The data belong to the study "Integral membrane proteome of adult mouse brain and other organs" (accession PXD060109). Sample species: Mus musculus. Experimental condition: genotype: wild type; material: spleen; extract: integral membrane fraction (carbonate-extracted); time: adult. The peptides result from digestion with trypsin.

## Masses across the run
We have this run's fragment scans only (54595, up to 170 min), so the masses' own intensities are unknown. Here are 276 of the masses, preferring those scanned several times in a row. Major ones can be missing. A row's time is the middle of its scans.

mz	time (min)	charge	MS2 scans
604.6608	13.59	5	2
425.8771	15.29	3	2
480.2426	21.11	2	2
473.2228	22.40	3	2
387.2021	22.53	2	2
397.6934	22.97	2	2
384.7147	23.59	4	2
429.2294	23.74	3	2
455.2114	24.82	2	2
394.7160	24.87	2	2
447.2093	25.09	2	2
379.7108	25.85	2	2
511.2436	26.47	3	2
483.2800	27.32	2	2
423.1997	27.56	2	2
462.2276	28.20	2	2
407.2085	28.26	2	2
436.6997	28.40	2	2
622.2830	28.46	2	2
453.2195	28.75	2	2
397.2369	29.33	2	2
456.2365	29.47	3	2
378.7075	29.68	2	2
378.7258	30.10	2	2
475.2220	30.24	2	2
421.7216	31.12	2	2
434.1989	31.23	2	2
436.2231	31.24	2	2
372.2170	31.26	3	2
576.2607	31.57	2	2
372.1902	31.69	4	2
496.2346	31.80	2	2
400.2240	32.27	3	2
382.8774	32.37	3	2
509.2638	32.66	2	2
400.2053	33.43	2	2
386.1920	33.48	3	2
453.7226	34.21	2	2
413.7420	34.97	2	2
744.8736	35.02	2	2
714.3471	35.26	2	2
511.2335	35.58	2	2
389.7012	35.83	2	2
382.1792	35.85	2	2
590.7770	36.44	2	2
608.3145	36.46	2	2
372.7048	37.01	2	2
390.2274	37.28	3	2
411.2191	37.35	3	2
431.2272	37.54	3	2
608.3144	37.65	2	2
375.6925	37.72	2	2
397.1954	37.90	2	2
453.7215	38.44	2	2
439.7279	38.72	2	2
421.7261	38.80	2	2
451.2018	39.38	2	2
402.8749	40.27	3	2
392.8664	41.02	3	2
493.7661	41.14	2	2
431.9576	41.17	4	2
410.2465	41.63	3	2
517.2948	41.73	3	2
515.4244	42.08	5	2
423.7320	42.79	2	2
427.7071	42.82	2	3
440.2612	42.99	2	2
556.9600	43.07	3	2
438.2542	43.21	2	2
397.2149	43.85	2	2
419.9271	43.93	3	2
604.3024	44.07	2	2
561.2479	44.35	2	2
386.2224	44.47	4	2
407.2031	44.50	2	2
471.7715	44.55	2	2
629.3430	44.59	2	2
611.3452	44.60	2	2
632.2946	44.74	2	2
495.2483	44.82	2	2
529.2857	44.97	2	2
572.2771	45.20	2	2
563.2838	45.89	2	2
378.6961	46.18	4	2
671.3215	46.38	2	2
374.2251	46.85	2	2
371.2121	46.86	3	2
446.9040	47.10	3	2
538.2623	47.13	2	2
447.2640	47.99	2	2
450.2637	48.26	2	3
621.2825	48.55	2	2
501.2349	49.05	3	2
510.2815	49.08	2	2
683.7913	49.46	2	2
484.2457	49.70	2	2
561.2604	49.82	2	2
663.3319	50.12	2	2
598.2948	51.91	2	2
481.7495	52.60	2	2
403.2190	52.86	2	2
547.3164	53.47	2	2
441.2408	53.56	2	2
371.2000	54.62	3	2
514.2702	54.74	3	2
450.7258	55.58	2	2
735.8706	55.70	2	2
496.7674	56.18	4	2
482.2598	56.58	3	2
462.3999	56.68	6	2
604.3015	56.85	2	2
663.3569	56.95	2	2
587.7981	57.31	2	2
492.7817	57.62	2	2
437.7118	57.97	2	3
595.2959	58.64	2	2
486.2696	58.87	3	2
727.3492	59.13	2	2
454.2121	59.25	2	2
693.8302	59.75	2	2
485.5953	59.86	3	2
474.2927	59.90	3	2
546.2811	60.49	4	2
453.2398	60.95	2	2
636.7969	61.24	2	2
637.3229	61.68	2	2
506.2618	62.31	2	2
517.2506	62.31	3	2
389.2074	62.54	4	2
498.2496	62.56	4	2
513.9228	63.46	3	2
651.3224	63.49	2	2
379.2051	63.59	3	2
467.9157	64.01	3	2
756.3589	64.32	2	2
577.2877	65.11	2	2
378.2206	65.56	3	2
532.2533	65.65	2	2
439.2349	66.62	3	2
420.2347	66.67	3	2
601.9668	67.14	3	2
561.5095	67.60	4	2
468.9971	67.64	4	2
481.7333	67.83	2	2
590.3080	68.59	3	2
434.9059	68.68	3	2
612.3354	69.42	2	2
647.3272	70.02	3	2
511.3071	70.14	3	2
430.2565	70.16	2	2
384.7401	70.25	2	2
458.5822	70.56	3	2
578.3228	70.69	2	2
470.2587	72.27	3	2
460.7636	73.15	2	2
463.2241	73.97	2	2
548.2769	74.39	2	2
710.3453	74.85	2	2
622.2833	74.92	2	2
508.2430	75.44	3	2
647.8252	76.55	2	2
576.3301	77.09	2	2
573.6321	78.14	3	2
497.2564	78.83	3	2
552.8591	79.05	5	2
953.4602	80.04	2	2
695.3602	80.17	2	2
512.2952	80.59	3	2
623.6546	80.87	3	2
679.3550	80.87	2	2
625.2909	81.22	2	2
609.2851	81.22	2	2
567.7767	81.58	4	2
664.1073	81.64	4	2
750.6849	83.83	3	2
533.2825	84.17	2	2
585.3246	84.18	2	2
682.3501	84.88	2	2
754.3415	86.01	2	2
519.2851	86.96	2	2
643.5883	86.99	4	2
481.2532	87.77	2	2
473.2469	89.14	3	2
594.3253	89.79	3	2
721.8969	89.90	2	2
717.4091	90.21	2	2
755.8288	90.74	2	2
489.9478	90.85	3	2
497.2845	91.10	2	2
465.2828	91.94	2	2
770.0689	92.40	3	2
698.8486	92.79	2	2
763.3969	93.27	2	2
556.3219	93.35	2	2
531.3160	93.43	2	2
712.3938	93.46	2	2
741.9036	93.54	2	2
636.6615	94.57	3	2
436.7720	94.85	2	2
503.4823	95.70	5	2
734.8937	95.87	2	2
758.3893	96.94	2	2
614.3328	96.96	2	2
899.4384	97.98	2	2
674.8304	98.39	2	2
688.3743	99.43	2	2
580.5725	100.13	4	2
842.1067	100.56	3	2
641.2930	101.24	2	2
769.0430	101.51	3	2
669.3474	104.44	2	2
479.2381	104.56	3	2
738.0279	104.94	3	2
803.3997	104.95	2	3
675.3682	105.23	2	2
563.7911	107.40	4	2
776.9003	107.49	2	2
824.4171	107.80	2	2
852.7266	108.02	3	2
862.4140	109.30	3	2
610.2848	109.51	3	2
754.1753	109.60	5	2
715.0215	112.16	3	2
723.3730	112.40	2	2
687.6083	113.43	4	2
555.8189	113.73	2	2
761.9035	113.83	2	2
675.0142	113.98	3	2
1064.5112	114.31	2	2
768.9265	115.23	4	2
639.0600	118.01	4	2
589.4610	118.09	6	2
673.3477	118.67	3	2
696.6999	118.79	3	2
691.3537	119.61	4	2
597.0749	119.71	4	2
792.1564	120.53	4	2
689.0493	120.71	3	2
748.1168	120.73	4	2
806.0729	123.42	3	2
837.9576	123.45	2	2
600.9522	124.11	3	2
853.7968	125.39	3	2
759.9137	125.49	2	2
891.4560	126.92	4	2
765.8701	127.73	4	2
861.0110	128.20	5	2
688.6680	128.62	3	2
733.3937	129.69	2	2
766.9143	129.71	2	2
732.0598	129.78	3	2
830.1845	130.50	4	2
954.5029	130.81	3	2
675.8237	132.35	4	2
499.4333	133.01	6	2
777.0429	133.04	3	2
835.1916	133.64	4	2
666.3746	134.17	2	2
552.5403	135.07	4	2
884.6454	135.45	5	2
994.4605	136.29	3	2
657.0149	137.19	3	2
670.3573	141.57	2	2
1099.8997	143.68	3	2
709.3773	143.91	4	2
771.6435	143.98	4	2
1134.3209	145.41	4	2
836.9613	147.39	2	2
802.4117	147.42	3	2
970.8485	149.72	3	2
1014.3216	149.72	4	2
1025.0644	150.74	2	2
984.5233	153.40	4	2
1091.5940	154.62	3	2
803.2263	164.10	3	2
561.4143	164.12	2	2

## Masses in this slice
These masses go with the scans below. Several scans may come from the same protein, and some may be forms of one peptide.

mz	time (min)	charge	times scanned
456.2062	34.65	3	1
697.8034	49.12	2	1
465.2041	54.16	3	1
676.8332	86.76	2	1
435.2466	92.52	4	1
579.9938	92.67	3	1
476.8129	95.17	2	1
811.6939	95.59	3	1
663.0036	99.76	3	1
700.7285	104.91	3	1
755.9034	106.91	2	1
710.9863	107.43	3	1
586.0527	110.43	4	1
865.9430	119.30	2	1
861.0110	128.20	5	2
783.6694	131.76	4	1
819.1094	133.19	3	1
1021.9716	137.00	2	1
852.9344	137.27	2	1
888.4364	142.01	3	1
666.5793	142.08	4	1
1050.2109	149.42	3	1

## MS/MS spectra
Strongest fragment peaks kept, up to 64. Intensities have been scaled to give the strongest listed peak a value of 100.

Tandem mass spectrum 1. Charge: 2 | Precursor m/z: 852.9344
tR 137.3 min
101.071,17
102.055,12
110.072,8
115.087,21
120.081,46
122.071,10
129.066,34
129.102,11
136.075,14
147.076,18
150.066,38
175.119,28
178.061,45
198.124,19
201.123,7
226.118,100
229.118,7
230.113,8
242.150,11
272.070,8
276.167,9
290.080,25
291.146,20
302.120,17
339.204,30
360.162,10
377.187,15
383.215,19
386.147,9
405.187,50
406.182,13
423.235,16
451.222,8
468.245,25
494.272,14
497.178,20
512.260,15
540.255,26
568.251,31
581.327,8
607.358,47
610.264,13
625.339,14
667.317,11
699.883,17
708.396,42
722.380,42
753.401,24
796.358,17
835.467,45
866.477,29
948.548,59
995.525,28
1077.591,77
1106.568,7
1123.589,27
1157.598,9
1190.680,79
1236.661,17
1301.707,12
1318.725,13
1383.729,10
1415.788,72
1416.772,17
Peak assignments: [(175.119, "y1+ +R"), (276.167, "y2+ +T"), (423.235, "y3+ +F"), (494.272, "y4+ +A"), (607.358, "y5+ +L"), (722.380, "y6+ +D"), (835.467, "y7+ +L"), (948.548, "y8+ +L"), (1077.591, "y9+ +E"), (1190.680, "y10+ +L"), (1318.725, "y11+ +Q"), (1415.788, "y12+ +P"), (708.396, "y12++"), (290.080, "b2+ +EC(+57.02)"), (1301.707, "y11-NH3+"), (699.883, "y12-NH3++"), (272.070, "b2-H2O+"), (497.178, "b4-H2O+"), (610.264, "b5-H2O+"), (102.055, "a1+"), (198.124, "int(PQ-CO)"), (201.123, "int(LD-CO)"), (226.118, "int(PQ)"), (229.118, "int(LD)"), (242.150, "int(QL)"), (339.204, "int(PQL)"), (386.147, "int(C(+57.02)PQ)"), (468.245, "int(PQLE)"), (581.327, "int(PQLEL)"), (101.071, "imm Q"), (120.081, "imm F")]
Sequence: EC(+57.02)PQLELLDLAFTR
Conf.: 99%
Protein: CD180 antigen (Cd180, Q62192)

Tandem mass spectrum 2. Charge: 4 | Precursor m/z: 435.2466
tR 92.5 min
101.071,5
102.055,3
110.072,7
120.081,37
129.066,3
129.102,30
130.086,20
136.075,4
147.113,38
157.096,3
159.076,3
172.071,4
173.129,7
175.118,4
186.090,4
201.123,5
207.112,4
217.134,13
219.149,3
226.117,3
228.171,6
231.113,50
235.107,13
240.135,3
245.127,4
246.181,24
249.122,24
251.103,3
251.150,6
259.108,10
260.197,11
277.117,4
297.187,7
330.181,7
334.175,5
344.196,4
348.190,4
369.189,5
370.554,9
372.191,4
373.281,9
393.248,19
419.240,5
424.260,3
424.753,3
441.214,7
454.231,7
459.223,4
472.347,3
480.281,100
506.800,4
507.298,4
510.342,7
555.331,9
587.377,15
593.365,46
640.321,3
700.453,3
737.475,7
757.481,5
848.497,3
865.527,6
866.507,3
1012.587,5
Peak assignments: [(147.113, "y1+ +K"), (260.197, "y2+ +L"), (373.281, "y3+ +L"), (510.342, "y4+ +H"), (737.475, "y6+ +NL"), (865.527, "y7+ +Q"), (1012.587, "y8+ +F"), (506.800, "y8++"), (555.331, "y9++ +P"), (370.554, "y9+++"), (228.171, "b2+ +VK"), (129.102, "y1-H2O+"), (130.086, "y1-NH3+"), (848.497, "y7-NH3+"), (424.753, "y7-NH3++"), (101.071, "imm Q"), (110.072, "imm H"), (120.081, "imm F"), (507.298, "y8++ 13C")]
Sequence: VKDAQSPFQNLHLLK
Conf.: 99%
Protein: CD180 antigen (Cd180, Q62192)

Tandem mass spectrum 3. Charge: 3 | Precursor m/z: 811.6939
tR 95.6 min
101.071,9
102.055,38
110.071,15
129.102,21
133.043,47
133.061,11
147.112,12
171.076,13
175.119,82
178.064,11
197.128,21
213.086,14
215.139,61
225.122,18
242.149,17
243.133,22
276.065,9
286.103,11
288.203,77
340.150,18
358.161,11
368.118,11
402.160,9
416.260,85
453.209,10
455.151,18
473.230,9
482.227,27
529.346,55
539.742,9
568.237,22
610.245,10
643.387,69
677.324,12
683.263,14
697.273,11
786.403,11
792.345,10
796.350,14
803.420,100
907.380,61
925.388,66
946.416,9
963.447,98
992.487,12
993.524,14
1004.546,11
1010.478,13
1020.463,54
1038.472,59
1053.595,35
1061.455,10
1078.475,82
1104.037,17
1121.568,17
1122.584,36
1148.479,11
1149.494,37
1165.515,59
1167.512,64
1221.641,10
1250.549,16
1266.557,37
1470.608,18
Peak assignments: [(175.119, "y1+ +R"), (288.203, "y2+ +L"), (416.260, "y3+ +Q"), (529.346, "y4+ +L"), (643.387, "y5+ +N"), (803.420, "y6+ +C(+57.02)"), (963.447, "y7+ +C(+57.02)"), (482.227, "y7++"), (1078.475, "y8+ +D"), (539.742, "y8++"), (1165.515, "y9+ +S"), (1266.557, "y10+ +T"), (243.133, "b2+ +EL"), (358.161, "b3+ +D"), (925.388, "b8+"), (1038.472, "b9+ +I"), (1167.512, "b10+ +E"), (1470.608, "b13+ +TSD"), (946.416, "y7-NH3+"), (1061.455, "y8-NH3+"), (1148.479, "y9-NH3+"), (225.122, "b2-H2O+"), (340.150, "b3-H2O+"), (677.324, "b6-H2O+"), (792.345, "b7-H2O+"), (907.380, "b8-H2O+"), (1020.463, "b9-H2O+"), (1149.494, "b10-H2O+"), (1250.549, "b11-H2O+"), (102.055, "a1+"), (215.139, "a2+"), (1010.478, "a9+"), (242.149, "int(LQ)"), (276.065, "int(DC(+57.02))"), (368.118, "int(HDD)"), (453.209, "int(DLSH)"), (455.151, "int(SHDD)"), (101.071, "imm Q"), (110.071, "imm H"), (133.043, "imm C(cam)")]
Sequence: ELDLSHDDIETSDC(+57.02)C(+57.02)NLQLR
Conf.: 99%
Protein: CD180 antigen (Cd180, Q62192)

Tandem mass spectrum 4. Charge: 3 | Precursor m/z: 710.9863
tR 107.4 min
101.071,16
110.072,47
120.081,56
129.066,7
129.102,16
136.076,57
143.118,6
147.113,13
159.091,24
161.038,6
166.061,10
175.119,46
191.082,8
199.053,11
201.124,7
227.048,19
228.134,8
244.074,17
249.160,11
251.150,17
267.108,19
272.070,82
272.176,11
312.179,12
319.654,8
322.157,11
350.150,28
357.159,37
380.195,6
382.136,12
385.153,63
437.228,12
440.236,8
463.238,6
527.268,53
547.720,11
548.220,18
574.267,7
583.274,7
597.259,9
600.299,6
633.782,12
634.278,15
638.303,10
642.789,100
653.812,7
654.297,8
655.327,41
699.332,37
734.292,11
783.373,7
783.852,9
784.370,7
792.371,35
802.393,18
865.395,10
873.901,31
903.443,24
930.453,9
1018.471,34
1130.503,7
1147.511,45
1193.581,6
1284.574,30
Peak assignments: [(175.119, "y1+ +R"), (312.179, "y2+ +H"), (440.236, "y3+ +Q"), (527.268, "y4+ +S"), (655.327, "y5+ +Q"), (802.393, "y6+ +F"), (903.443, "y7+ +T"), (1018.471, "y8+ +D"), (1147.511, "y9+ +E"), (1284.574, "y10+ +H"), (642.789, "y10++"), (699.332, "y11++ +I"), (792.371, "y12++ +W"), (873.901, "y13++ +Y"), (930.453, "y14++ +I"), (272.070, "b2+ +C(+57.02)Q(-17.03)"), (385.153, "b3+ +I"), (548.220, "b4+ +Y"), (734.292, "b5+ +W"), (638.303, "y5-NH3+"), (319.654, "y5-NH3++"), (633.782, "y10-H2O++"), (634.278, "y10-NH3++"), (783.373, "y12-H2O++"), (783.852, "y12-NH3++"), (865.395, "y13-NH3++"), (244.074, "a2+"), (357.159, "a3+"), (251.150, "int(IH)"), (267.108, "int(HE)"), (322.157, "int(YW-CO)"), (350.150, "int(YW)"), (380.195, "int(IHE)"), (382.136, "int(HED)"), (437.228, "int(WIH)"), (574.267, "int(Q(-17.03)IYW)"), (101.071, "imm Q"), (110.072, "imm H"), (120.081, "imm F"), (136.076, "imm Y"), (159.091, "imm W")]
Sequence: C(+57.02)Q(-17.03)IYWIHEDTFQSQHR
Conf.: 90%
Protein: CD180 antigen (Cd180, Q62192)

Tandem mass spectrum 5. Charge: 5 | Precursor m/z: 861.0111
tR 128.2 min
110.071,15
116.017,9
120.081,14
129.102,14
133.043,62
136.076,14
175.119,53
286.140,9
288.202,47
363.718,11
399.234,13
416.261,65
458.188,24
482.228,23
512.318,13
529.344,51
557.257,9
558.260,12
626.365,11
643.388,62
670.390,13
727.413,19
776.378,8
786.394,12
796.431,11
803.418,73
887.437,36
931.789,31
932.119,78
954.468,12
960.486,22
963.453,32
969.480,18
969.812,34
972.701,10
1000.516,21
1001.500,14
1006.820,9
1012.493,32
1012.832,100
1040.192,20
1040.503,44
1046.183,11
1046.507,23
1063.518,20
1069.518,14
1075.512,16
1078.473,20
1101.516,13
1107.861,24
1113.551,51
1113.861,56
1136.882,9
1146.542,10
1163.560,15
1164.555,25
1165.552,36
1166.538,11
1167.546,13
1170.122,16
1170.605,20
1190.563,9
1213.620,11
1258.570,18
Against scan 3, this peptide measures about 1867.96 Da heavier. Recurring here: that scan's y2+, y3+, y4+, y5+, y6+, y7+, y7++ and y8+.
Peak assignments: [(175.119, "y1+ +R"), (288.202, "y2+ +L"), (416.261, "y3+ +Q"), (529.344, "y4+ +L"), (643.388, "y5+ +N"), (803.418, "y6+ +C(+57.02)"), (963.453, "y7+ +C(+57.02)"), (482.228, "y7++"), (1078.473, "y8+ +D"), (399.234, "b3+ +RLE"), (512.318, "b4+ +L"), (670.390, "b6+ +GT"), (727.413, "b7+ +G"), (887.437, "b8+ +C(+57.02)"), (1000.516, "b9+ +L"), (1113.551, "b19++"), (1170.122, "b20++ +L"), (1213.620, "b21++ +S"), (931.789, "b24+++ +HDD"), (969.480, "b25+++ +I"), (1012.493, "b26+++ +E"), (1046.183, "b27+++ +T"), (626.365, "y5-NH3+"), (786.394, "y6-NH3+"), (110.071, "imm H"), (133.043, "imm C(cam)"), (932.119, "b24+++ 13C"), (969.812, "b25+++ 13C"), (1012.832, "b26+++ 13C")]
Sequence: RLELGTGC(+57.02)LENLENLRELDLSHDDIETSDC(+57.02)C(+57.02)NLQLR
Conf.: 99%
Protein: CD180 antigen (Cd180, Q62192)

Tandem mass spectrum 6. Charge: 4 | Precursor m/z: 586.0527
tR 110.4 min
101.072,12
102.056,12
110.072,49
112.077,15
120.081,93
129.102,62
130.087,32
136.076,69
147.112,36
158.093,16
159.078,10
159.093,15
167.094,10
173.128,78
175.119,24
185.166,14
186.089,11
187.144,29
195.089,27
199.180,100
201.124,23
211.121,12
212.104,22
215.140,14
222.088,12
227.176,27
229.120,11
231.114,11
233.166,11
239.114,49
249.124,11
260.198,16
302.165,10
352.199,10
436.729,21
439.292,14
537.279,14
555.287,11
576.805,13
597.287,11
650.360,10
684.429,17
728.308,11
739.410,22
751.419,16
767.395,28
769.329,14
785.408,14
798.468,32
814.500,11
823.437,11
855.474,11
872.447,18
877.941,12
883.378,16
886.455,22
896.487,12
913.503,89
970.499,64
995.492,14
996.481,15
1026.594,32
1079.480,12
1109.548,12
Peak assignments: no ion series assigned
Sequence: unknown

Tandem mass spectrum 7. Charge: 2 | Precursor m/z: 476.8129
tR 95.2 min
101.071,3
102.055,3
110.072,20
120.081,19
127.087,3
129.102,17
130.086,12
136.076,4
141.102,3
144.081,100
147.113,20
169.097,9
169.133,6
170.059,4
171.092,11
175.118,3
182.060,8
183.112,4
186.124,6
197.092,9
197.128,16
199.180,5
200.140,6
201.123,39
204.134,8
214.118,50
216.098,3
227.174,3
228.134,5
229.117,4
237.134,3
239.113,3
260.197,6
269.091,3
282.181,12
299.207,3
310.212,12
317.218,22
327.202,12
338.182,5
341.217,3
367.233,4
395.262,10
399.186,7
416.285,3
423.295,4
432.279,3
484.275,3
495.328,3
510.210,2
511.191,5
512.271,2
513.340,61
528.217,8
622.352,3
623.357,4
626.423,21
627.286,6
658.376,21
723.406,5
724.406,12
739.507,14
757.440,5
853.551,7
Peak assignments: [(147.113, "y1+ +K"), (204.134, "y2+ +G"), (317.218, "y3+ +I"), (416.285, "y4+ +V"), (513.340, "y5+ +P"), (626.423, "y6+ +I"), (739.507, "y7+ +I"), (853.551, "y8+ +N"), (214.118, "b2+ +VN"), (327.202, "b3+ +I"), (129.102, "y1-H2O+"), (130.086, "y1-NH3+"), (197.092, "b2-NH3+"), (186.124, "a2+"), (299.207, "a3+"), (310.212, "int(IPV)"), (341.217, "int(NII)"), (367.233, "int(PVIG)"), (423.295, "int(IIPV)")]
Sequence: VNIIPVIGK
Conf.: 99%
Protein: Septin-1 (Septin1, P42209)

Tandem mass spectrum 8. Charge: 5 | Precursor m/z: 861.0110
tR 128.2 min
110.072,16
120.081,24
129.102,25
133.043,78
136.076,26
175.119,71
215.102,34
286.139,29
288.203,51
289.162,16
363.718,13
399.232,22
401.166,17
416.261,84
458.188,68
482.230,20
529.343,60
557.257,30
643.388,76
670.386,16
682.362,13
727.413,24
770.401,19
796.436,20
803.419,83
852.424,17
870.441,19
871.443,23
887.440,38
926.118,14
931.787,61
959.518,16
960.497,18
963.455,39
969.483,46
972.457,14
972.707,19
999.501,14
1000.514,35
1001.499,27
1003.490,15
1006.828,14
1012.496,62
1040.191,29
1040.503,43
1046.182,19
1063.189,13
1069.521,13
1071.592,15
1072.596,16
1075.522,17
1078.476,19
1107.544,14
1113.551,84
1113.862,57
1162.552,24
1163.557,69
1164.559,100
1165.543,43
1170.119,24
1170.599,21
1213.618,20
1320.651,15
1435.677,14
Same precursor as scan 5 and at about the same time. The peaks in common include scan 5's y2+, y3+, y4+, y5+, y6+, y7+, y7++ and y8+.
Peak assignments: [(175.119, "y1+ +R"), (288.203, "y2+ +L"), (416.261, "y3+ +Q"), (529.343, "y4+ +L"), (643.388, "y5+ +N"), (803.419, "y6+ +C(+57.02)"), (963.455, "y7+ +C(+57.02)"), (482.230, "y7++"), (1078.476, "y8+ +D"), (399.232, "b3+ +RLE"), (670.386, "b6+ +LGT"), (727.413, "b7+ +G"), (887.440, "b8+ +C(+57.02)"), (1000.514, "b9+ +L"), (999.501, "b17++"), (1113.551, "b19++ +LD"), (1170.119, "b20++ +L"), (1213.618, "b21++ +S"), (931.787, "b24+++ +HDD"), (969.483, "b25+++ +I"), (1012.496, "b26+++ +E"), (1046.182, "b27+++ +T"), (110.072, "imm H"), (133.043, "imm C(cam)")]
Sequence: RLELGTGC(+57.02)LENLENLRELDLSHDDIETSDC(+57.02)C(+57.02)NLQLR
Conf.: 99%
Protein: CD180 antigen (Cd180, Q62192)

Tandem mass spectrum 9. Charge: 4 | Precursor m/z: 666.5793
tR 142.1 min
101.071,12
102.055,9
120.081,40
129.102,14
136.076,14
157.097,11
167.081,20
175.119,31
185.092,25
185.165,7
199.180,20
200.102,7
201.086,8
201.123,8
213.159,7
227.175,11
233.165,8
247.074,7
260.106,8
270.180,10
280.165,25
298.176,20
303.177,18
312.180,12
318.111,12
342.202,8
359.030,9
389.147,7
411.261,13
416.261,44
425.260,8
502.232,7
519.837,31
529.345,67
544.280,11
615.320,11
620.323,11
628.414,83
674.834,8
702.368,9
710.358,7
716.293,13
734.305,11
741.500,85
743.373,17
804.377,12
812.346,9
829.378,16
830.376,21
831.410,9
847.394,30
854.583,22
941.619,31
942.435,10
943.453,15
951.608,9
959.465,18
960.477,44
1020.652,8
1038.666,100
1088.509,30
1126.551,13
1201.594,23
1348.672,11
Peak assignments: [(175.119, "y1+ +R"), (312.180, "y2+ +H"), (425.260, "y3+ +I"), (702.368, "y5+ +NY"), (959.465, "y7+ +EQ"), (1088.509, "y8+ +E"), (1201.594, "y9+ +I"), (1348.672, "y10+ +F"), (674.834, "y10++"), (710.358, "y11++ +A"), (804.377, "y13++ +GM"), (227.175, "b2+ +LL"), (342.202, "b3+ +D"), (544.280, "b5+ +MA"), (615.320, "b6+ +A"), (743.373, "b7+ +Q"), (942.435, "y7-NH3+"), (199.180, "a2+"), (260.106, "int(GMA)"), (318.111, "int(DMA)"), (389.147, "int(DMAA)"), (101.071, "imm Q"), (102.055, "imm E"), (120.081, "imm F"), (136.076, "imm Y")]
Sequence: LLDMAAQIAEGMAFIEEQNYIHR
Conf.: 98%
Protein: Proto-oncogene tyrosine-protein kinase LCK (Lck, P06240)
Probable second peptide in the scan: FGAQNESLLPSILVLLQR/3 at m/z 666.72, with y2+ 303.177, y3+ 416.261, y4+ 529.345, y5+ 628.414, b7+ 734.305, y6+ 741.500, b8+ 847.394, y7+ 854.583, y8+ 941.619, b9+ 960.477, y9+ 1038.666

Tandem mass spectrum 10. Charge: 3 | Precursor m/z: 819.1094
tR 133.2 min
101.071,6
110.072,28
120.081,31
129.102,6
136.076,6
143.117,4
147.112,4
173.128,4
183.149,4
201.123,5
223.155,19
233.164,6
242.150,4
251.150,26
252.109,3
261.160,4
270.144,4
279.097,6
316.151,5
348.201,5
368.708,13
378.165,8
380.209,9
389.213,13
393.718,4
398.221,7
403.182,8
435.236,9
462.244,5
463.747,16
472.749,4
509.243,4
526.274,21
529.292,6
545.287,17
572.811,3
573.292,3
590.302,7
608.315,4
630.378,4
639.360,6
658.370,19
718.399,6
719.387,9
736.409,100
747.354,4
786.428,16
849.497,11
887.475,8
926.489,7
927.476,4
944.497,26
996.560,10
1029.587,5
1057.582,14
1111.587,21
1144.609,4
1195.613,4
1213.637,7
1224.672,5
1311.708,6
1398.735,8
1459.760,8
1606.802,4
Peak assignments: [(147.112, "y1+ +K"), (389.213, "y3+ +NQ"), (526.274, "y4+ +H"), (639.360, "y5+ +L"), (736.409, "y6+ +P"), (368.708, "y6++"), (849.497, "y7+ +I"), (996.560, "y8+ +F"), (1111.587, "y9+ +D"), (1224.672, "y10+ +I"), (1311.708, "y11+ +S"), (1398.735, "y12+ +S"), (251.150, "b2+ +HL"), (398.221, "b3+ +F"), (545.287, "b4+ +F"), (658.370, "b5+ +I"), (786.428, "b6+ +Q"), (393.718, "b6++"), (887.475, "b7+ +T"), (944.497, "b8+ +G"), (472.749, "b8++"), (1057.582, "b9+ +I"), (529.292, "b9++"), (1144.609, "b10+ +S"), (572.811, "b10++"), (1459.760, "b13+ +SID"), (129.102, "y1-H2O+"), (509.243, "y4-NH3+"), (719.387, "y6-NH3+"), (380.209, "b3-H2O+"), (435.236, "b7-H2O++"), (926.489, "b8-H2O+"), (927.476, "b8-NH3+"), (463.747, "b8-H2O++"), (1213.637, "b11-H2O+"), (223.155, "a2+"), (630.378, "a5+"), (1029.587, "a9+"), (173.128, "int(IS-CO)"), (201.123, "int(IS)"), (233.164, "int(LF-CO)"), (242.150, "int(IQ)"), (252.109, "int(HN)"), (261.160, "int(LF)"), (316.151, "int(SID)"), (348.201, "int(PLH)"), (403.182, "int(SSID)"), (462.244, "int(PLHN)"), (590.302, "int(PLHNQ)"), (101.071, "imm Q"), (110.072, "imm H"), (120.081, "imm F")]
Sequence: HLFFIQTGISSIDFIPLHNQK
Conf.: 99%
Protein: CD180 antigen (Cd180, Q62192)

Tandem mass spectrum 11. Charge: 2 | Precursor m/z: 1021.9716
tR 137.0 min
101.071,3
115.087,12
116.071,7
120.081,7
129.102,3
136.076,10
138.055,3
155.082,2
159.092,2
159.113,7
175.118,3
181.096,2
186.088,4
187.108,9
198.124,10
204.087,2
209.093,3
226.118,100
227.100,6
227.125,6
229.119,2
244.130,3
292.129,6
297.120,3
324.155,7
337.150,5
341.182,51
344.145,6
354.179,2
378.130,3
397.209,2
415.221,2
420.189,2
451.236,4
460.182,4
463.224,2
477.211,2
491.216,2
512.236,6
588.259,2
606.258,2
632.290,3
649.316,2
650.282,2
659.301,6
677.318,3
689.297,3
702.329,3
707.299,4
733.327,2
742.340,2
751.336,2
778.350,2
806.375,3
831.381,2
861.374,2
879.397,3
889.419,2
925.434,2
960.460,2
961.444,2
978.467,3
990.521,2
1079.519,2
Peak assignments: [(116.071, "y1+ +P"), (244.130, "y2+ +Q"), (341.182, "y3+ +P"), (187.108, "b2+ +SV"), (415.221, "b4+ +LD"), (677.318, "b6+ +DF"), (925.434, "b8+ +FT"), (226.118, "y2-H2O+"), (227.100, "y2-NH3+"), (324.155, "y3-NH3+"), (397.209, "b4-H2O+"), (512.236, "b5-H2O+"), (659.301, "b6-H2O+"), (806.375, "b7-H2O+"), (978.467, "b9-H2O+"), (1079.519, "b10-H2O+"), (159.113, "a2+"), (649.316, "a6+"), (344.145, "int(LDD)"), (354.179, "int(QPQ)"), (378.130, "int(DDF)"), (420.189, "int(QYQ)"), (477.211, "int(GQYQ)"), (491.216, "int(LDDF)"), (101.071, "imm Q"), (120.081, "imm F"), (136.076, "imm Y")]
Sequence: SVLDDFFTATEGQYQPQP
Conf.: 90%
Protein: Proto-oncogene tyrosine-protein kinase LCK (Lck, P06240)

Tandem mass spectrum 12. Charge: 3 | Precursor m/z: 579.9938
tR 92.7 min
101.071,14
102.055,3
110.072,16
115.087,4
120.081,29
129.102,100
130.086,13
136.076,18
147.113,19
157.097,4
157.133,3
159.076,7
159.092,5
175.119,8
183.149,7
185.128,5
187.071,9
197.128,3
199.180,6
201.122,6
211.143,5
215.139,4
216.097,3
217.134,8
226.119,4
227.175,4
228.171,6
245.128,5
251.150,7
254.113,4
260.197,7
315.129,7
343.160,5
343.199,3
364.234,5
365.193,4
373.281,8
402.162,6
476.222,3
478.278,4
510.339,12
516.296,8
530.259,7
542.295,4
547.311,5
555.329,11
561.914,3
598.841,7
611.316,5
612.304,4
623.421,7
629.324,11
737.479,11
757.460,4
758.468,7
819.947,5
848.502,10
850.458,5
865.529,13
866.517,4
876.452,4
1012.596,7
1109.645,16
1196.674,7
The same neutral mass as scan 2, in a different charge state and at about the same time. Recurring here: that scan's y1+, y2+, y3+, y4+, y6+, y7+, y8+ and y9++.
Peak assignments: [(147.113, "y1+ +K"), (260.197, "y2+ +L"), (373.281, "y3+ +L"), (510.339, "y4+ +H"), (623.421, "y5+ +L"), (737.479, "y6+ +N"), (865.529, "y7+ +Q"), (1012.596, "y8+ +F"), (1109.645, "y9+ +P"), (555.329, "y9++"), (1196.674, "y10+ +S"), (598.841, "y10++"), (819.947, "y14++"), (228.171, "b2+ +VK"), (343.199, "b3+ +D"), (542.295, "b5+ +AQ"), (629.324, "b6+ +S"), (129.102, "y1-H2O+"), (130.086, "y1-NH3+"), (848.502, "y7-NH3+"), (211.143, "b2-NH3+"), (611.316, "b6-H2O+"), (612.304, "b6-NH3+"), (159.076, "int(DA-CO)"), (187.071, "int(DA)"), (199.180, "int(LL-CO)"), (216.097, "int(QS)"), (217.134, "int(PF-CO)"), (227.175, "int(LL)"), (245.128, "int(PF)"), (251.150, "int(LH)"), (315.129, "int(DAQ)"), (364.234, "int(LHL)"), (365.193, "int(NLH)"), (402.162, "int(DAQS)"), (478.278, "int(NLHL)"), (101.071, "imm Q"), (110.072, "imm H"), (120.081, "imm F")]
Sequence: VKDAQSPFQNLHLLK
Conf.: 99%
Protein: CD180 antigen (Cd180, Q62192)

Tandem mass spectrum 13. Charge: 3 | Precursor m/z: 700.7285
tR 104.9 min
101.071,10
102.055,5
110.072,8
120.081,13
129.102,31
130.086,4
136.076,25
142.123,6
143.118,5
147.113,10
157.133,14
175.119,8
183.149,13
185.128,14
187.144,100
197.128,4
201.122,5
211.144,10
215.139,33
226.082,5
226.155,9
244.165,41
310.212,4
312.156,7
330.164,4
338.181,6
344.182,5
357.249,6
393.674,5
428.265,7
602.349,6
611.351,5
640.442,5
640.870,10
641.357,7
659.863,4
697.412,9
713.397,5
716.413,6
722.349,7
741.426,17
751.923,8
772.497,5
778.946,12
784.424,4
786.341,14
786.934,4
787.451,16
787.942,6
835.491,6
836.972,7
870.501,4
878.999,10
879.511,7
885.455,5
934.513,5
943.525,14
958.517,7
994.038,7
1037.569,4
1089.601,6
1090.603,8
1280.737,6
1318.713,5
Peak assignments: [(147.113, "y1+ +K"), (244.165, "y2+ +P"), (357.249, "y3+ +L"), (772.497, "y7+"), (1280.737, "y12+"), (640.870, "y12++"), (697.412, "y13++ +L"), (778.946, "y14++ +Y"), (835.491, "y15++ +L"), (878.999, "y16++ +S"), (943.525, "y17++ +E"), (215.139, "b2+ +TL"), (344.182, "b3+ +E"), (129.102, "y1-H2O+"), (130.086, "y1-NH3+"), (226.155, "y2-H2O+"), (870.501, "y16-NH3++"), (934.513, "y17-H2O++"), (197.128, "b2-H2O+"), (187.144, "a2+"), (183.149, "int(LP-CO)"), (201.122, "int(SL)"), (211.144, "int(LP)"), (312.156, "int(LES-H2O)"), (330.164, "int(LES)"), (338.181, "int(HIS)"), (102.055, "imm E"), (110.072, "imm H"), (136.076, "imm Y")]
Sequence: TLESLYLGSNHISSIKLPK
Conf.: 99%
Protein: CD180 antigen (Cd180, Q62192)

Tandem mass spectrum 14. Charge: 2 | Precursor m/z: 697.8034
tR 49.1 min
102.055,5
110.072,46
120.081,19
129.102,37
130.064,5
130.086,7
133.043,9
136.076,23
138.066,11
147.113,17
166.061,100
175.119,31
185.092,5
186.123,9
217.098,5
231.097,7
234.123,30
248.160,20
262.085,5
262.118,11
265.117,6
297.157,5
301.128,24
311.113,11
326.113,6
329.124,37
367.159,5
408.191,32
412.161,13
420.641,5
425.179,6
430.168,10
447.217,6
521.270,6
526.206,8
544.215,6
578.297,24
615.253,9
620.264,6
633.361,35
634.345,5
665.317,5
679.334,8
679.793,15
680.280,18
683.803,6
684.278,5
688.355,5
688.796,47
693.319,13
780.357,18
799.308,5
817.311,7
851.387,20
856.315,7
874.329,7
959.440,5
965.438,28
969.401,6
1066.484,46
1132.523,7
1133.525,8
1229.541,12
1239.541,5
Peak assignments: [(147.113, "y1+ +K"), (248.160, "y2+ +T"), (408.191, "y3+ +C(+57.02)"), (521.270, "y4+ +L"), (578.297, "y5+ +G"), (693.319, "y6+ +D"), (780.357, "y7+ +S"), (851.387, "y8+ +A"), (965.438, "y9+ +N"), (1066.484, "y10+ +T"), (1229.541, "y11+ +Y"), (166.061, "b1+ +(+27.99)-H"), (329.124, "b2+ +Y"), (430.168, "b3+ +T"), (544.215, "b4+ +N"), (615.253, "b5+ +A"), (817.311, "b7+ +SD"), (874.329, "b8+ +G"), (129.102, "y1-H2O+"), (130.086, "y1-NH3+"), (311.113, "b2-H2O+"), (412.161, "b3-H2O+"), (526.206, "b4-H2O+"), (684.278, "b6-H2O+"), (799.308, "b7-H2O+"), (856.315, "b8-H2O+"), (969.401, "b9-H2O+"), (138.066, "a1+"), (301.128, "a2+"), (688.796, "parent-H2O++"), (262.085, "int(C(+57.02)T)"), (265.117, "int(YT)"), (110.072, "imm H"), (133.043, "imm C(cam)"), (136.076, "imm Y")]
Sequence: (+27.99)-HYTNASDGLC(+57.02)TK
Conf.: 90%
Protein: Proto-oncogene tyrosine-protein kinase LCK (Lck, P06240)

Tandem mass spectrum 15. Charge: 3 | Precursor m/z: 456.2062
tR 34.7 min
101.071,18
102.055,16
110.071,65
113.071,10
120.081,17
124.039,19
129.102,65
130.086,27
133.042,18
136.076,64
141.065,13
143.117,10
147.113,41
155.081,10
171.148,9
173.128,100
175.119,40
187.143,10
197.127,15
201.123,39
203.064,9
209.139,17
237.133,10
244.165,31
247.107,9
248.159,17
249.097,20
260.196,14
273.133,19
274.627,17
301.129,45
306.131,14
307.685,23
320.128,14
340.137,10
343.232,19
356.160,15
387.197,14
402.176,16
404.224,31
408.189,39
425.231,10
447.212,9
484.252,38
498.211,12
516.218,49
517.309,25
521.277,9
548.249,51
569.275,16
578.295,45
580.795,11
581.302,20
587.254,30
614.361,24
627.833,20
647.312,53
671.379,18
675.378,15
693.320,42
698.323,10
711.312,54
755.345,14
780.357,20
Compared with scan 14, the neutral mass is about 28.00 Da lighter. Shared peaks include that scan's y1+, y2+, y3+, y4+, y5+, y6+ and y7+. Shifted by that mass: scan 14's b2+ to 301.129, b3+ to 402.176, b4+ to 516.218, b5+ to 587.254.
Peak assignments: [(147.113, "y1+ +K"), (248.159, "y2+ +T"), (408.189, "y3+ +C(+57.02)"), (521.277, "y4+ +L"), (578.295, "y5+ +G"), (693.320, "y6+ +D"), (780.357, "y7+ +S"), (301.129, "b2+ +HY"), (402.176, "b3+ +T"), (516.218, "b4+ +N"), (587.254, "b5+ +A"), (129.102, "y1-H2O+"), (130.086, "y1-NH3+"), (498.211, "b4-H2O+"), (273.133, "a2+"), (110.071, "imm H"), (133.042, "imm C(cam)"), (136.076, "imm Y")]
Sequence: HYTNASDGLC(+57.02)TK
Conf.: 99%
Protein: Proto-oncogene tyrosine-protein kinase LCK (Lck, P06240)

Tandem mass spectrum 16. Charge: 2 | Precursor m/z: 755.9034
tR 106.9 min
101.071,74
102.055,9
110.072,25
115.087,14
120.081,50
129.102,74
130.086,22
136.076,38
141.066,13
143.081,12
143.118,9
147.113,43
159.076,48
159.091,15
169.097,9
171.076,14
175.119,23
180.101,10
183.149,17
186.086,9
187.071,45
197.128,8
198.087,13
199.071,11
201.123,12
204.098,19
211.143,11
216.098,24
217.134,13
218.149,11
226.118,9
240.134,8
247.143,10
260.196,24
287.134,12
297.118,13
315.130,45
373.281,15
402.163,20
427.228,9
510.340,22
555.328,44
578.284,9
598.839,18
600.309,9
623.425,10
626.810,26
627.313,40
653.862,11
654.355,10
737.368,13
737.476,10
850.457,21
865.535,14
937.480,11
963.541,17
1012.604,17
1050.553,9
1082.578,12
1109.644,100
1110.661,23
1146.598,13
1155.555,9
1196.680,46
Against scan 2, this peptide measures about 227.17 Da lighter. Recurring here: scan 2's y1+, y2+, y3+, y4+, y6+, y7+, y8+ and y9++.
Peak assignments: [(147.113, "y1+ +K"), (260.196, "y2+ +L"), (373.281, "y3+ +L"), (510.340, "y4+ +H"), (623.425, "y5+ +L"), (737.476, "y6+ +N"), (865.535, "y7+ +Q"), (1012.604, "y8+ +F"), (1109.644, "y9+ +P"), (555.328, "y9++"), (1196.680, "y10+ +S"), (598.839, "y10++"), (187.071, "b2+ +DA"), (315.130, "b3+ +Q"), (402.163, "b4+ +S"), (129.102, "y1-H2O+"), (130.086, "y1-NH3+"), (653.862, "y11-H2O++"), (654.355, "y11-NH3++"), (297.118, "b3-H2O+"), (159.076, "a2+"), (287.134, "a3+"), (198.087, "int(QS-H2O)"), (216.098, "int(QS)"), (101.071, "imm Q"), (110.072, "imm H"), (120.081, "imm F")]
Sequence: DAQSPFQNLHLLK
Conf.: 99%
Protein: CD180 antigen (Cd180, Q62192)

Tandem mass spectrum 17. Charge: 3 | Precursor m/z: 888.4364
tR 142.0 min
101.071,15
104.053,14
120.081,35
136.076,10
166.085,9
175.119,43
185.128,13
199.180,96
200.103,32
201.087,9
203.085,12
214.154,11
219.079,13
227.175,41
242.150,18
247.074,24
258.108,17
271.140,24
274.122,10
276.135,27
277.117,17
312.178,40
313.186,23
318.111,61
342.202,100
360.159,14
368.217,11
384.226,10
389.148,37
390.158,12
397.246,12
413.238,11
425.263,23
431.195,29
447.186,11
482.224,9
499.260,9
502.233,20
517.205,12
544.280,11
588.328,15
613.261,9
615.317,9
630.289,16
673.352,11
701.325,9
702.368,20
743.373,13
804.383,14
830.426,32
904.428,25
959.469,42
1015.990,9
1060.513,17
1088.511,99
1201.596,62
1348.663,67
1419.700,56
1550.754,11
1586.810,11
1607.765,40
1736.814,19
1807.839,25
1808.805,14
The same neutral mass as scan 9, in a different charge state and at about the same time. Recurring here: that scan's y2+, y3+, y5+, y7+, y8+, y9+, y10+ and y13++.
Peak assignments: [(175.119, "y1+ +R"), (312.178, "y2+ +H"), (425.263, "y3+ +I"), (588.328, "y4+ +Y"), (702.368, "y5+ +N"), (830.426, "y6+ +Q"), (959.469, "y7+ +E"), (1088.511, "y8+ +E"), (1201.596, "y9+ +I"), (1348.663, "y10+ +F"), (1419.700, "y11+ +A"), (1550.754, "y12+ +M"), (1607.765, "y13+ +G"), (804.383, "y13++"), (1736.814, "y14+ +E"), (1807.839, "y15+ +A"), (904.428, "y15++"), (1060.513, "y18++ +AQI"), (227.175, "b2+ +LL"), (342.202, "b3+ +D"), (544.280, "b5+ +MA"), (615.317, "b6+ +A"), (743.373, "b7+ +Q"), (1015.990, "y17-H2O++"), (199.180, "a2+"), (185.128, "int(IA)"), (200.103, "int(AQ)"), (201.087, "int(AE)"), (203.085, "int(MA)"), (214.154, "int(QI-CO)"), (219.079, "int(DM-CO)"), (242.150, "int(QI)"), (247.074, "int(DM)"), (258.108, "int(EQ)"), (271.140, "int(AAQ)"), (274.122, "int(MAA)"), (313.186, "int(AQI)"), (318.111, "int(DMA)"), (360.159, "int(LDM)"), (384.226, "int(AAQI)"), (389.148, "int(DMAA)"), (431.195, "int(LDMA)"), (101.071, "imm Q"), (104.053, "imm M"), (120.081, "imm F"), (136.076, "imm Y")]
Sequence: LLDMAAQIAEGMAFIEEQNYIHR
Conf.: 99%
Protein: Proto-oncogene tyrosine-protein kinase LCK (Lck, P06240)

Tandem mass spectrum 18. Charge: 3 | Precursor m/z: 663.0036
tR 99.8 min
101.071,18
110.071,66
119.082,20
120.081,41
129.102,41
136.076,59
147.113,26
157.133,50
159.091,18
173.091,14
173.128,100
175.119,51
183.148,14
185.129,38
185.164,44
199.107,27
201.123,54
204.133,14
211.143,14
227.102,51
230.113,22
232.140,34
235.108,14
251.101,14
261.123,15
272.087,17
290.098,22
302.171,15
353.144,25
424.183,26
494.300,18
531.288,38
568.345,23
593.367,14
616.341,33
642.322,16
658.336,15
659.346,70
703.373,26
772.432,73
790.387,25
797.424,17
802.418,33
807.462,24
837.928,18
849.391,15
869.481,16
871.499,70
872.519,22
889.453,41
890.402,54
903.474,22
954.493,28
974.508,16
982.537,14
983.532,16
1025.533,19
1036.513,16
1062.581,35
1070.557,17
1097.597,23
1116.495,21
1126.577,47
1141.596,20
Peak assignments: [(175.119, "y1+ +R"), (531.288, "y4+ +NLE"), (659.346, "y5+ +Q"), (772.432, "y6+ +I"), (871.499, "y7+ +V"), (1097.597, "y9+ +PE"), (211.143, "b2+ +IP"), (890.402, "b8+"), (1116.495, "b10+ +PE"), (642.322, "y5-NH3+"), (982.537, "y8-H2O+"), (183.148, "a2+"), (101.071, "imm Q"), (136.076, "imm Y"), (983.532, "y8-H2O+ 13C")]
Sequence: IPYPGM(+15.99)TNPEVIQNLER
Conf.: 90%
Protein: Proto-oncogene tyrosine-protein kinase LCK (Lck, P06240)

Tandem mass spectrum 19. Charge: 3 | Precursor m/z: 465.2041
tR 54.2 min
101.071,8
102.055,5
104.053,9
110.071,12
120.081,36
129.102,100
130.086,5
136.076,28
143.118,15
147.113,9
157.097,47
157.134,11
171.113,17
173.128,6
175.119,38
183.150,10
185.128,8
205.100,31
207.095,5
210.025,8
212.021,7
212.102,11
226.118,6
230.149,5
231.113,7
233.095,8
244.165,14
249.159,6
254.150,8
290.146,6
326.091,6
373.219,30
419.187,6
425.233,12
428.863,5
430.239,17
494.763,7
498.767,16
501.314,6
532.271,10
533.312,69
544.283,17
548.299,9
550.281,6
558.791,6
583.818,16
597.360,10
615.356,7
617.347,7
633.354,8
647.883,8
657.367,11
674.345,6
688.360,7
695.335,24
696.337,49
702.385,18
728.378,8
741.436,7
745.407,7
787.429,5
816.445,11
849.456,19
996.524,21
Peak assignments: no ion series assigned
Sequence: not identified

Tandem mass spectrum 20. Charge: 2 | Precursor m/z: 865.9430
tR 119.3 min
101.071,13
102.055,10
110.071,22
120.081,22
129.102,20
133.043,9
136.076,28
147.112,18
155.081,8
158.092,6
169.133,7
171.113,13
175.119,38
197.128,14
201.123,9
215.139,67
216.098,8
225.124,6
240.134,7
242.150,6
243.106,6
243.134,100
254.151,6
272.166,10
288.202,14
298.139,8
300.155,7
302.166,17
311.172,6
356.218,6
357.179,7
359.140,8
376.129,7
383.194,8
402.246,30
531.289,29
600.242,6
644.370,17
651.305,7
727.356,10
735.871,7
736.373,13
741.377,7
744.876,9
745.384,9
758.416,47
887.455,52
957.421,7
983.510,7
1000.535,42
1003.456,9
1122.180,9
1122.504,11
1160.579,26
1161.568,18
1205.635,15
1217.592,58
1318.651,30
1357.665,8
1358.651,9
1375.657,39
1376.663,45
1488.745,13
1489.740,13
Peak assignments: [(175.119, "y1+ +R"), (288.202, "y2+ +L"), (402.246, "y3+ +N"), (531.289, "y4+ +E"), (644.370, "y5+ +L"), (758.416, "y6+ +N"), (887.455, "y7+ +E"), (1000.535, "y8+ +L"), (1160.579, "y9+ +C(+57.02)"), (1217.592, "y10+ +G"), (1318.651, "y11+ +T"), (1375.657, "y12+ +G"), (1488.745, "y13+ +L"), (744.876, "y13++"), (243.134, "b2+ +LE"), (356.218, "b3+ +L"), (158.092, "y1-NH3+"), (983.510, "y8-NH3+"), (651.305, "y11-NH3++"), (1357.665, "y12-H2O+"), (1358.651, "y12-NH3+"), (735.871, "y13-H2O++"), (736.373, "y13-NH3++"), (225.124, "b2-H2O+"), (215.139, "a2+"), (171.113, "int(LG)"), (216.098, "int(GTG)"), (300.155, "int(ELG)"), (357.179, "int(LEN)"), (376.129, "int(GTGC(+57.02))"), (102.055, "imm E"), (133.043, "imm C(cam)"), (745.384, "y13++ 13C"), (1376.663, "y12+ 13C"), (1489.740, "y13+ 13C")]
Sequence: LELGTGC(+57.02)LENLENLR
Conf.: 99%
Protein: CD180 antigen (Cd180, Q62192)

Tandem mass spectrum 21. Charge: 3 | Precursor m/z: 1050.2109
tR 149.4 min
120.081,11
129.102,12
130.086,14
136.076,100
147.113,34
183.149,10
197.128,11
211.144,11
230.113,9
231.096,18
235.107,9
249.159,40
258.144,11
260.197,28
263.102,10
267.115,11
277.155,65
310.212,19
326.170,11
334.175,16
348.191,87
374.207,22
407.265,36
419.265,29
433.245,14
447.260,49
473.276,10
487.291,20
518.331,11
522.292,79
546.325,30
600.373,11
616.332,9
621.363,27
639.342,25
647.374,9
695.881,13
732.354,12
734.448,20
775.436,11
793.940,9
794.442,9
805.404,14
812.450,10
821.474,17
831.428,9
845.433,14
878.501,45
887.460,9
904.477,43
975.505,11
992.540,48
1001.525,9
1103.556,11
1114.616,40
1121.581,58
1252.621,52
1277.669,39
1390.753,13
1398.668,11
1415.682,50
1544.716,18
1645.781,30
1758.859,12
Peak assignments: [(147.113, "y1+ +K"), (260.197, "y2+ +L"), (407.265, "y3+ +F"), (522.292, "y4+ +D"), (621.363, "y5+ +V"), (734.448, "y6+ +L"), (821.474, "y7+ +S"), (878.501, "y8+ +G"), (992.540, "y9+ +N"), (1121.581, "y10+ +E"), (1252.621, "y11+ +M"), (1415.682, "y12+ +Y"), (1544.716, "y13+ +E"), (1645.781, "y14+ +T"), (1758.859, "y15+ +I"), (277.155, "b2+ +LY"), (348.191, "b3+ +A"), (447.260, "b4+ +V"), (546.325, "b5+ +V"), (647.374, "b6+ +T"), (775.436, "b7+ +Q"), (904.477, "b8+ +E"), (1001.525, "b9+ +P"), (1114.616, "b10+ +I"), (1277.669, "b11+ +Y"), (1390.753, "b12+ +I"), (129.102, "y1-H2O+"), (130.086, "y1-NH3+"), (975.505, "y9-NH3+"), (1103.556, "y10-H2O+"), (1398.668, "y12-NH3+"), (887.460, "b8-NH3+"), (249.159, "a2+"), (419.265, "a4+"), (518.331, "a5+"), (183.149, "int(PI-CO)"), (211.144, "int(PI)"), (230.113, "int(TQ)"), (231.096, "int(TE)"), (235.107, "int(YA)"), (258.144, "int(GSL)"), (263.102, "int(DF)"), (334.175, "int(YAV)"), (374.207, "int(PIY)"), (433.245, "int(YAVV)"), (487.291, "int(PIYI)"), (600.373, "int(PIYII)"), (120.081, "imm F"), (136.076, "imm Y")]
Sequence: LYAVVTQEPIYIITEYMENGSLVDFLK
Conf.: 99%
Protein: Proto-oncogene tyrosine-protein kinase LCK (Lck, P06240)

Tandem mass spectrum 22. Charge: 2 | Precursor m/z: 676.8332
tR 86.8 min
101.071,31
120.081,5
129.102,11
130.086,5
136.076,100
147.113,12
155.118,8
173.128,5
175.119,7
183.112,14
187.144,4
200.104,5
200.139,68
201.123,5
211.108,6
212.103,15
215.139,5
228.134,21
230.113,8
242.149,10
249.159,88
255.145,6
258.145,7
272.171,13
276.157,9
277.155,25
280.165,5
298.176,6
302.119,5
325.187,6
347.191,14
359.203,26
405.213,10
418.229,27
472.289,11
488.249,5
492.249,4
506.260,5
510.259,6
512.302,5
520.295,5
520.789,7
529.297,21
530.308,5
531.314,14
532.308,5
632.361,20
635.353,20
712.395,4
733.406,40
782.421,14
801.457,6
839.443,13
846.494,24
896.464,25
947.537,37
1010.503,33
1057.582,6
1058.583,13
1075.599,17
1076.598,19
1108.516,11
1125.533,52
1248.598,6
Peak assignments: [(175.119, "y1+ +R"), (272.171, "y2+ +P"), (359.203, "y3+ +S"), (472.289, "y4+ +I"), (635.353, "y5+ +Y"), (782.421, "y6+ +F"), (839.443, "y7+ +G"), (896.464, "y8+ +G"), (1010.503, "y9+ +N"), (1125.533, "y10+ +D"), (228.134, "b2+ +NL"), (255.145, "y2-NH3+"), (1108.516, "y10-NH3+"), (211.108, "b2-NH3+"), (200.139, "a2+"), (173.128, "int(IS-CO)"), (183.112, "int(IS-H2O)"), (201.123, "int(IS)"), (249.159, "int(YI-CO)"), (277.155, "int(YI)"), (280.165, "int(ISP-H2O)"), (298.176, "int(ISP)"), (120.081, "imm F"), (136.076, "imm Y")]
Sequence: NLDNGGFYISPR
Conf.: 99%
Protein: Proto-oncogene tyrosine-protein kinase LCK (Lck, P06240)

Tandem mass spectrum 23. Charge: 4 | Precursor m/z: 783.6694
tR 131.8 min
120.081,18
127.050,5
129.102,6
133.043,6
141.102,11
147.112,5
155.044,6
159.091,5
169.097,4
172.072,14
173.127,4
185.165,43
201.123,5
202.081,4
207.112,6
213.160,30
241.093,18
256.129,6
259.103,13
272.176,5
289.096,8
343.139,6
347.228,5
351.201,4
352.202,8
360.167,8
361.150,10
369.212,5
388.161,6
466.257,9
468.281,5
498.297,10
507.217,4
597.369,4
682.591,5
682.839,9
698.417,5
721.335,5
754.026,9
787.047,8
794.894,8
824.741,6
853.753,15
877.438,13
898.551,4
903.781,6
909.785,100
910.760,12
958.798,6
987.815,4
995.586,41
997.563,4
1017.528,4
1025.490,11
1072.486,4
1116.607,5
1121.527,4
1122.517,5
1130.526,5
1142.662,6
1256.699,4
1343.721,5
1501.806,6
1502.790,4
Peak assignments: [(147.112, "y1+ +K"), (347.228, "y3+ +SI"), (597.369, "y5+ +HL"), (698.417, "y6+ +T"), (995.586, "y9+ +PSL"), (498.297, "y9++"), (1142.662, "y10+ +F"), (1256.699, "y11+ +N"), (1343.721, "y12+ +S"), (1501.806, "y14+ +SA"), (213.160, "b2+ +LV"), (1116.607, "b10+"), (129.102, "y1-H2O+"), (185.165, "a2+"), (120.081, "imm F"), (133.043, "imm C(cam)")]
Sequence: LVLSANKFENLC(+57.02)QISASNFPSLTHLSIK
Conf.: 90%
Protein: CD180 antigen (Cd180, Q62192)

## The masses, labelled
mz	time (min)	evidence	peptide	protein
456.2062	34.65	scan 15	HYTNASDGLC(+57.02)TK	Lck
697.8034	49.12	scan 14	(+27.99)-HYTNASDGLC(+57.02)TK	Lck
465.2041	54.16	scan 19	unknown	-
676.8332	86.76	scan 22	NLDNGGFYISPR	Lck
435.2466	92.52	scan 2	VKDAQSPFQNLHLLK	Cd180
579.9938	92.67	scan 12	VKDAQSPFQNLHLLK	Cd180
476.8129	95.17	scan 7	VNIIPVIGK	Septin1
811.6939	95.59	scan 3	ELDLSHDDIETSDC(+57.02)C(+57.02)NLQLR	Cd180
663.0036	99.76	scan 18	IPYPGM(+15.99)TNPEVIQNLER	Lck
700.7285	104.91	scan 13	TLESLYLGSNHISSIKLPK	Cd180
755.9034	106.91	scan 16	DAQSPFQNLHLLK	Cd180
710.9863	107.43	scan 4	C(+57.02)Q(-17.03)IYWIHEDTFQSQHR	Cd180
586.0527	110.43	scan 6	unknown	-
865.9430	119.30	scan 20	LELGTGC(+57.02)LENLENLR	Cd180
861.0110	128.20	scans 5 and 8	RLELGTGC(+57.02)LENLENLRELDLSHDDIETSDC(+57.02)C(+57.02)NLQLR	Cd180
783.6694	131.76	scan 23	LVLSANKFENLC(+57.02)QISASNFPSLTHLSIK	Cd180
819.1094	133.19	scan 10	HLFFIQTGISSIDFIPLHNQK	Cd180
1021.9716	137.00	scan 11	SVLDDFFTATEGQYQPQP	Lck
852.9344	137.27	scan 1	EC(+57.02)PQLELLDLAFTR	Cd180
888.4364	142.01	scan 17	LLDMAAQIAEGMAFIEEQNYIHR	Lck
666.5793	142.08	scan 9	LLDMAAQIAEGMAFIEEQNYIHR	Lck
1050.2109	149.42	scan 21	LYAVVTQEPIYIITEYMENGSLVDFLK	Lck

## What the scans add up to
- Scans 1, 2, 3, 4, 5, 8, 10, 12, 13, 16, 20 and 23: 10 peptides of CD180 antigen (Cd180, Q62192). These scans cover residues 87-102, 129-168, 326-353, 358-393, 418-431 and 434-448 of its 661 residues.
- Scans 9, 11, 14, 15, 17, 18, 21 and 22: 6 peptides of Proto-oncogene tyrosine-protein kinase LCK (Lck, P06240). These scans cover residues 185-196, 208-219, 303-329, 341-363, 439-455 and 492-509 of its 509 residues.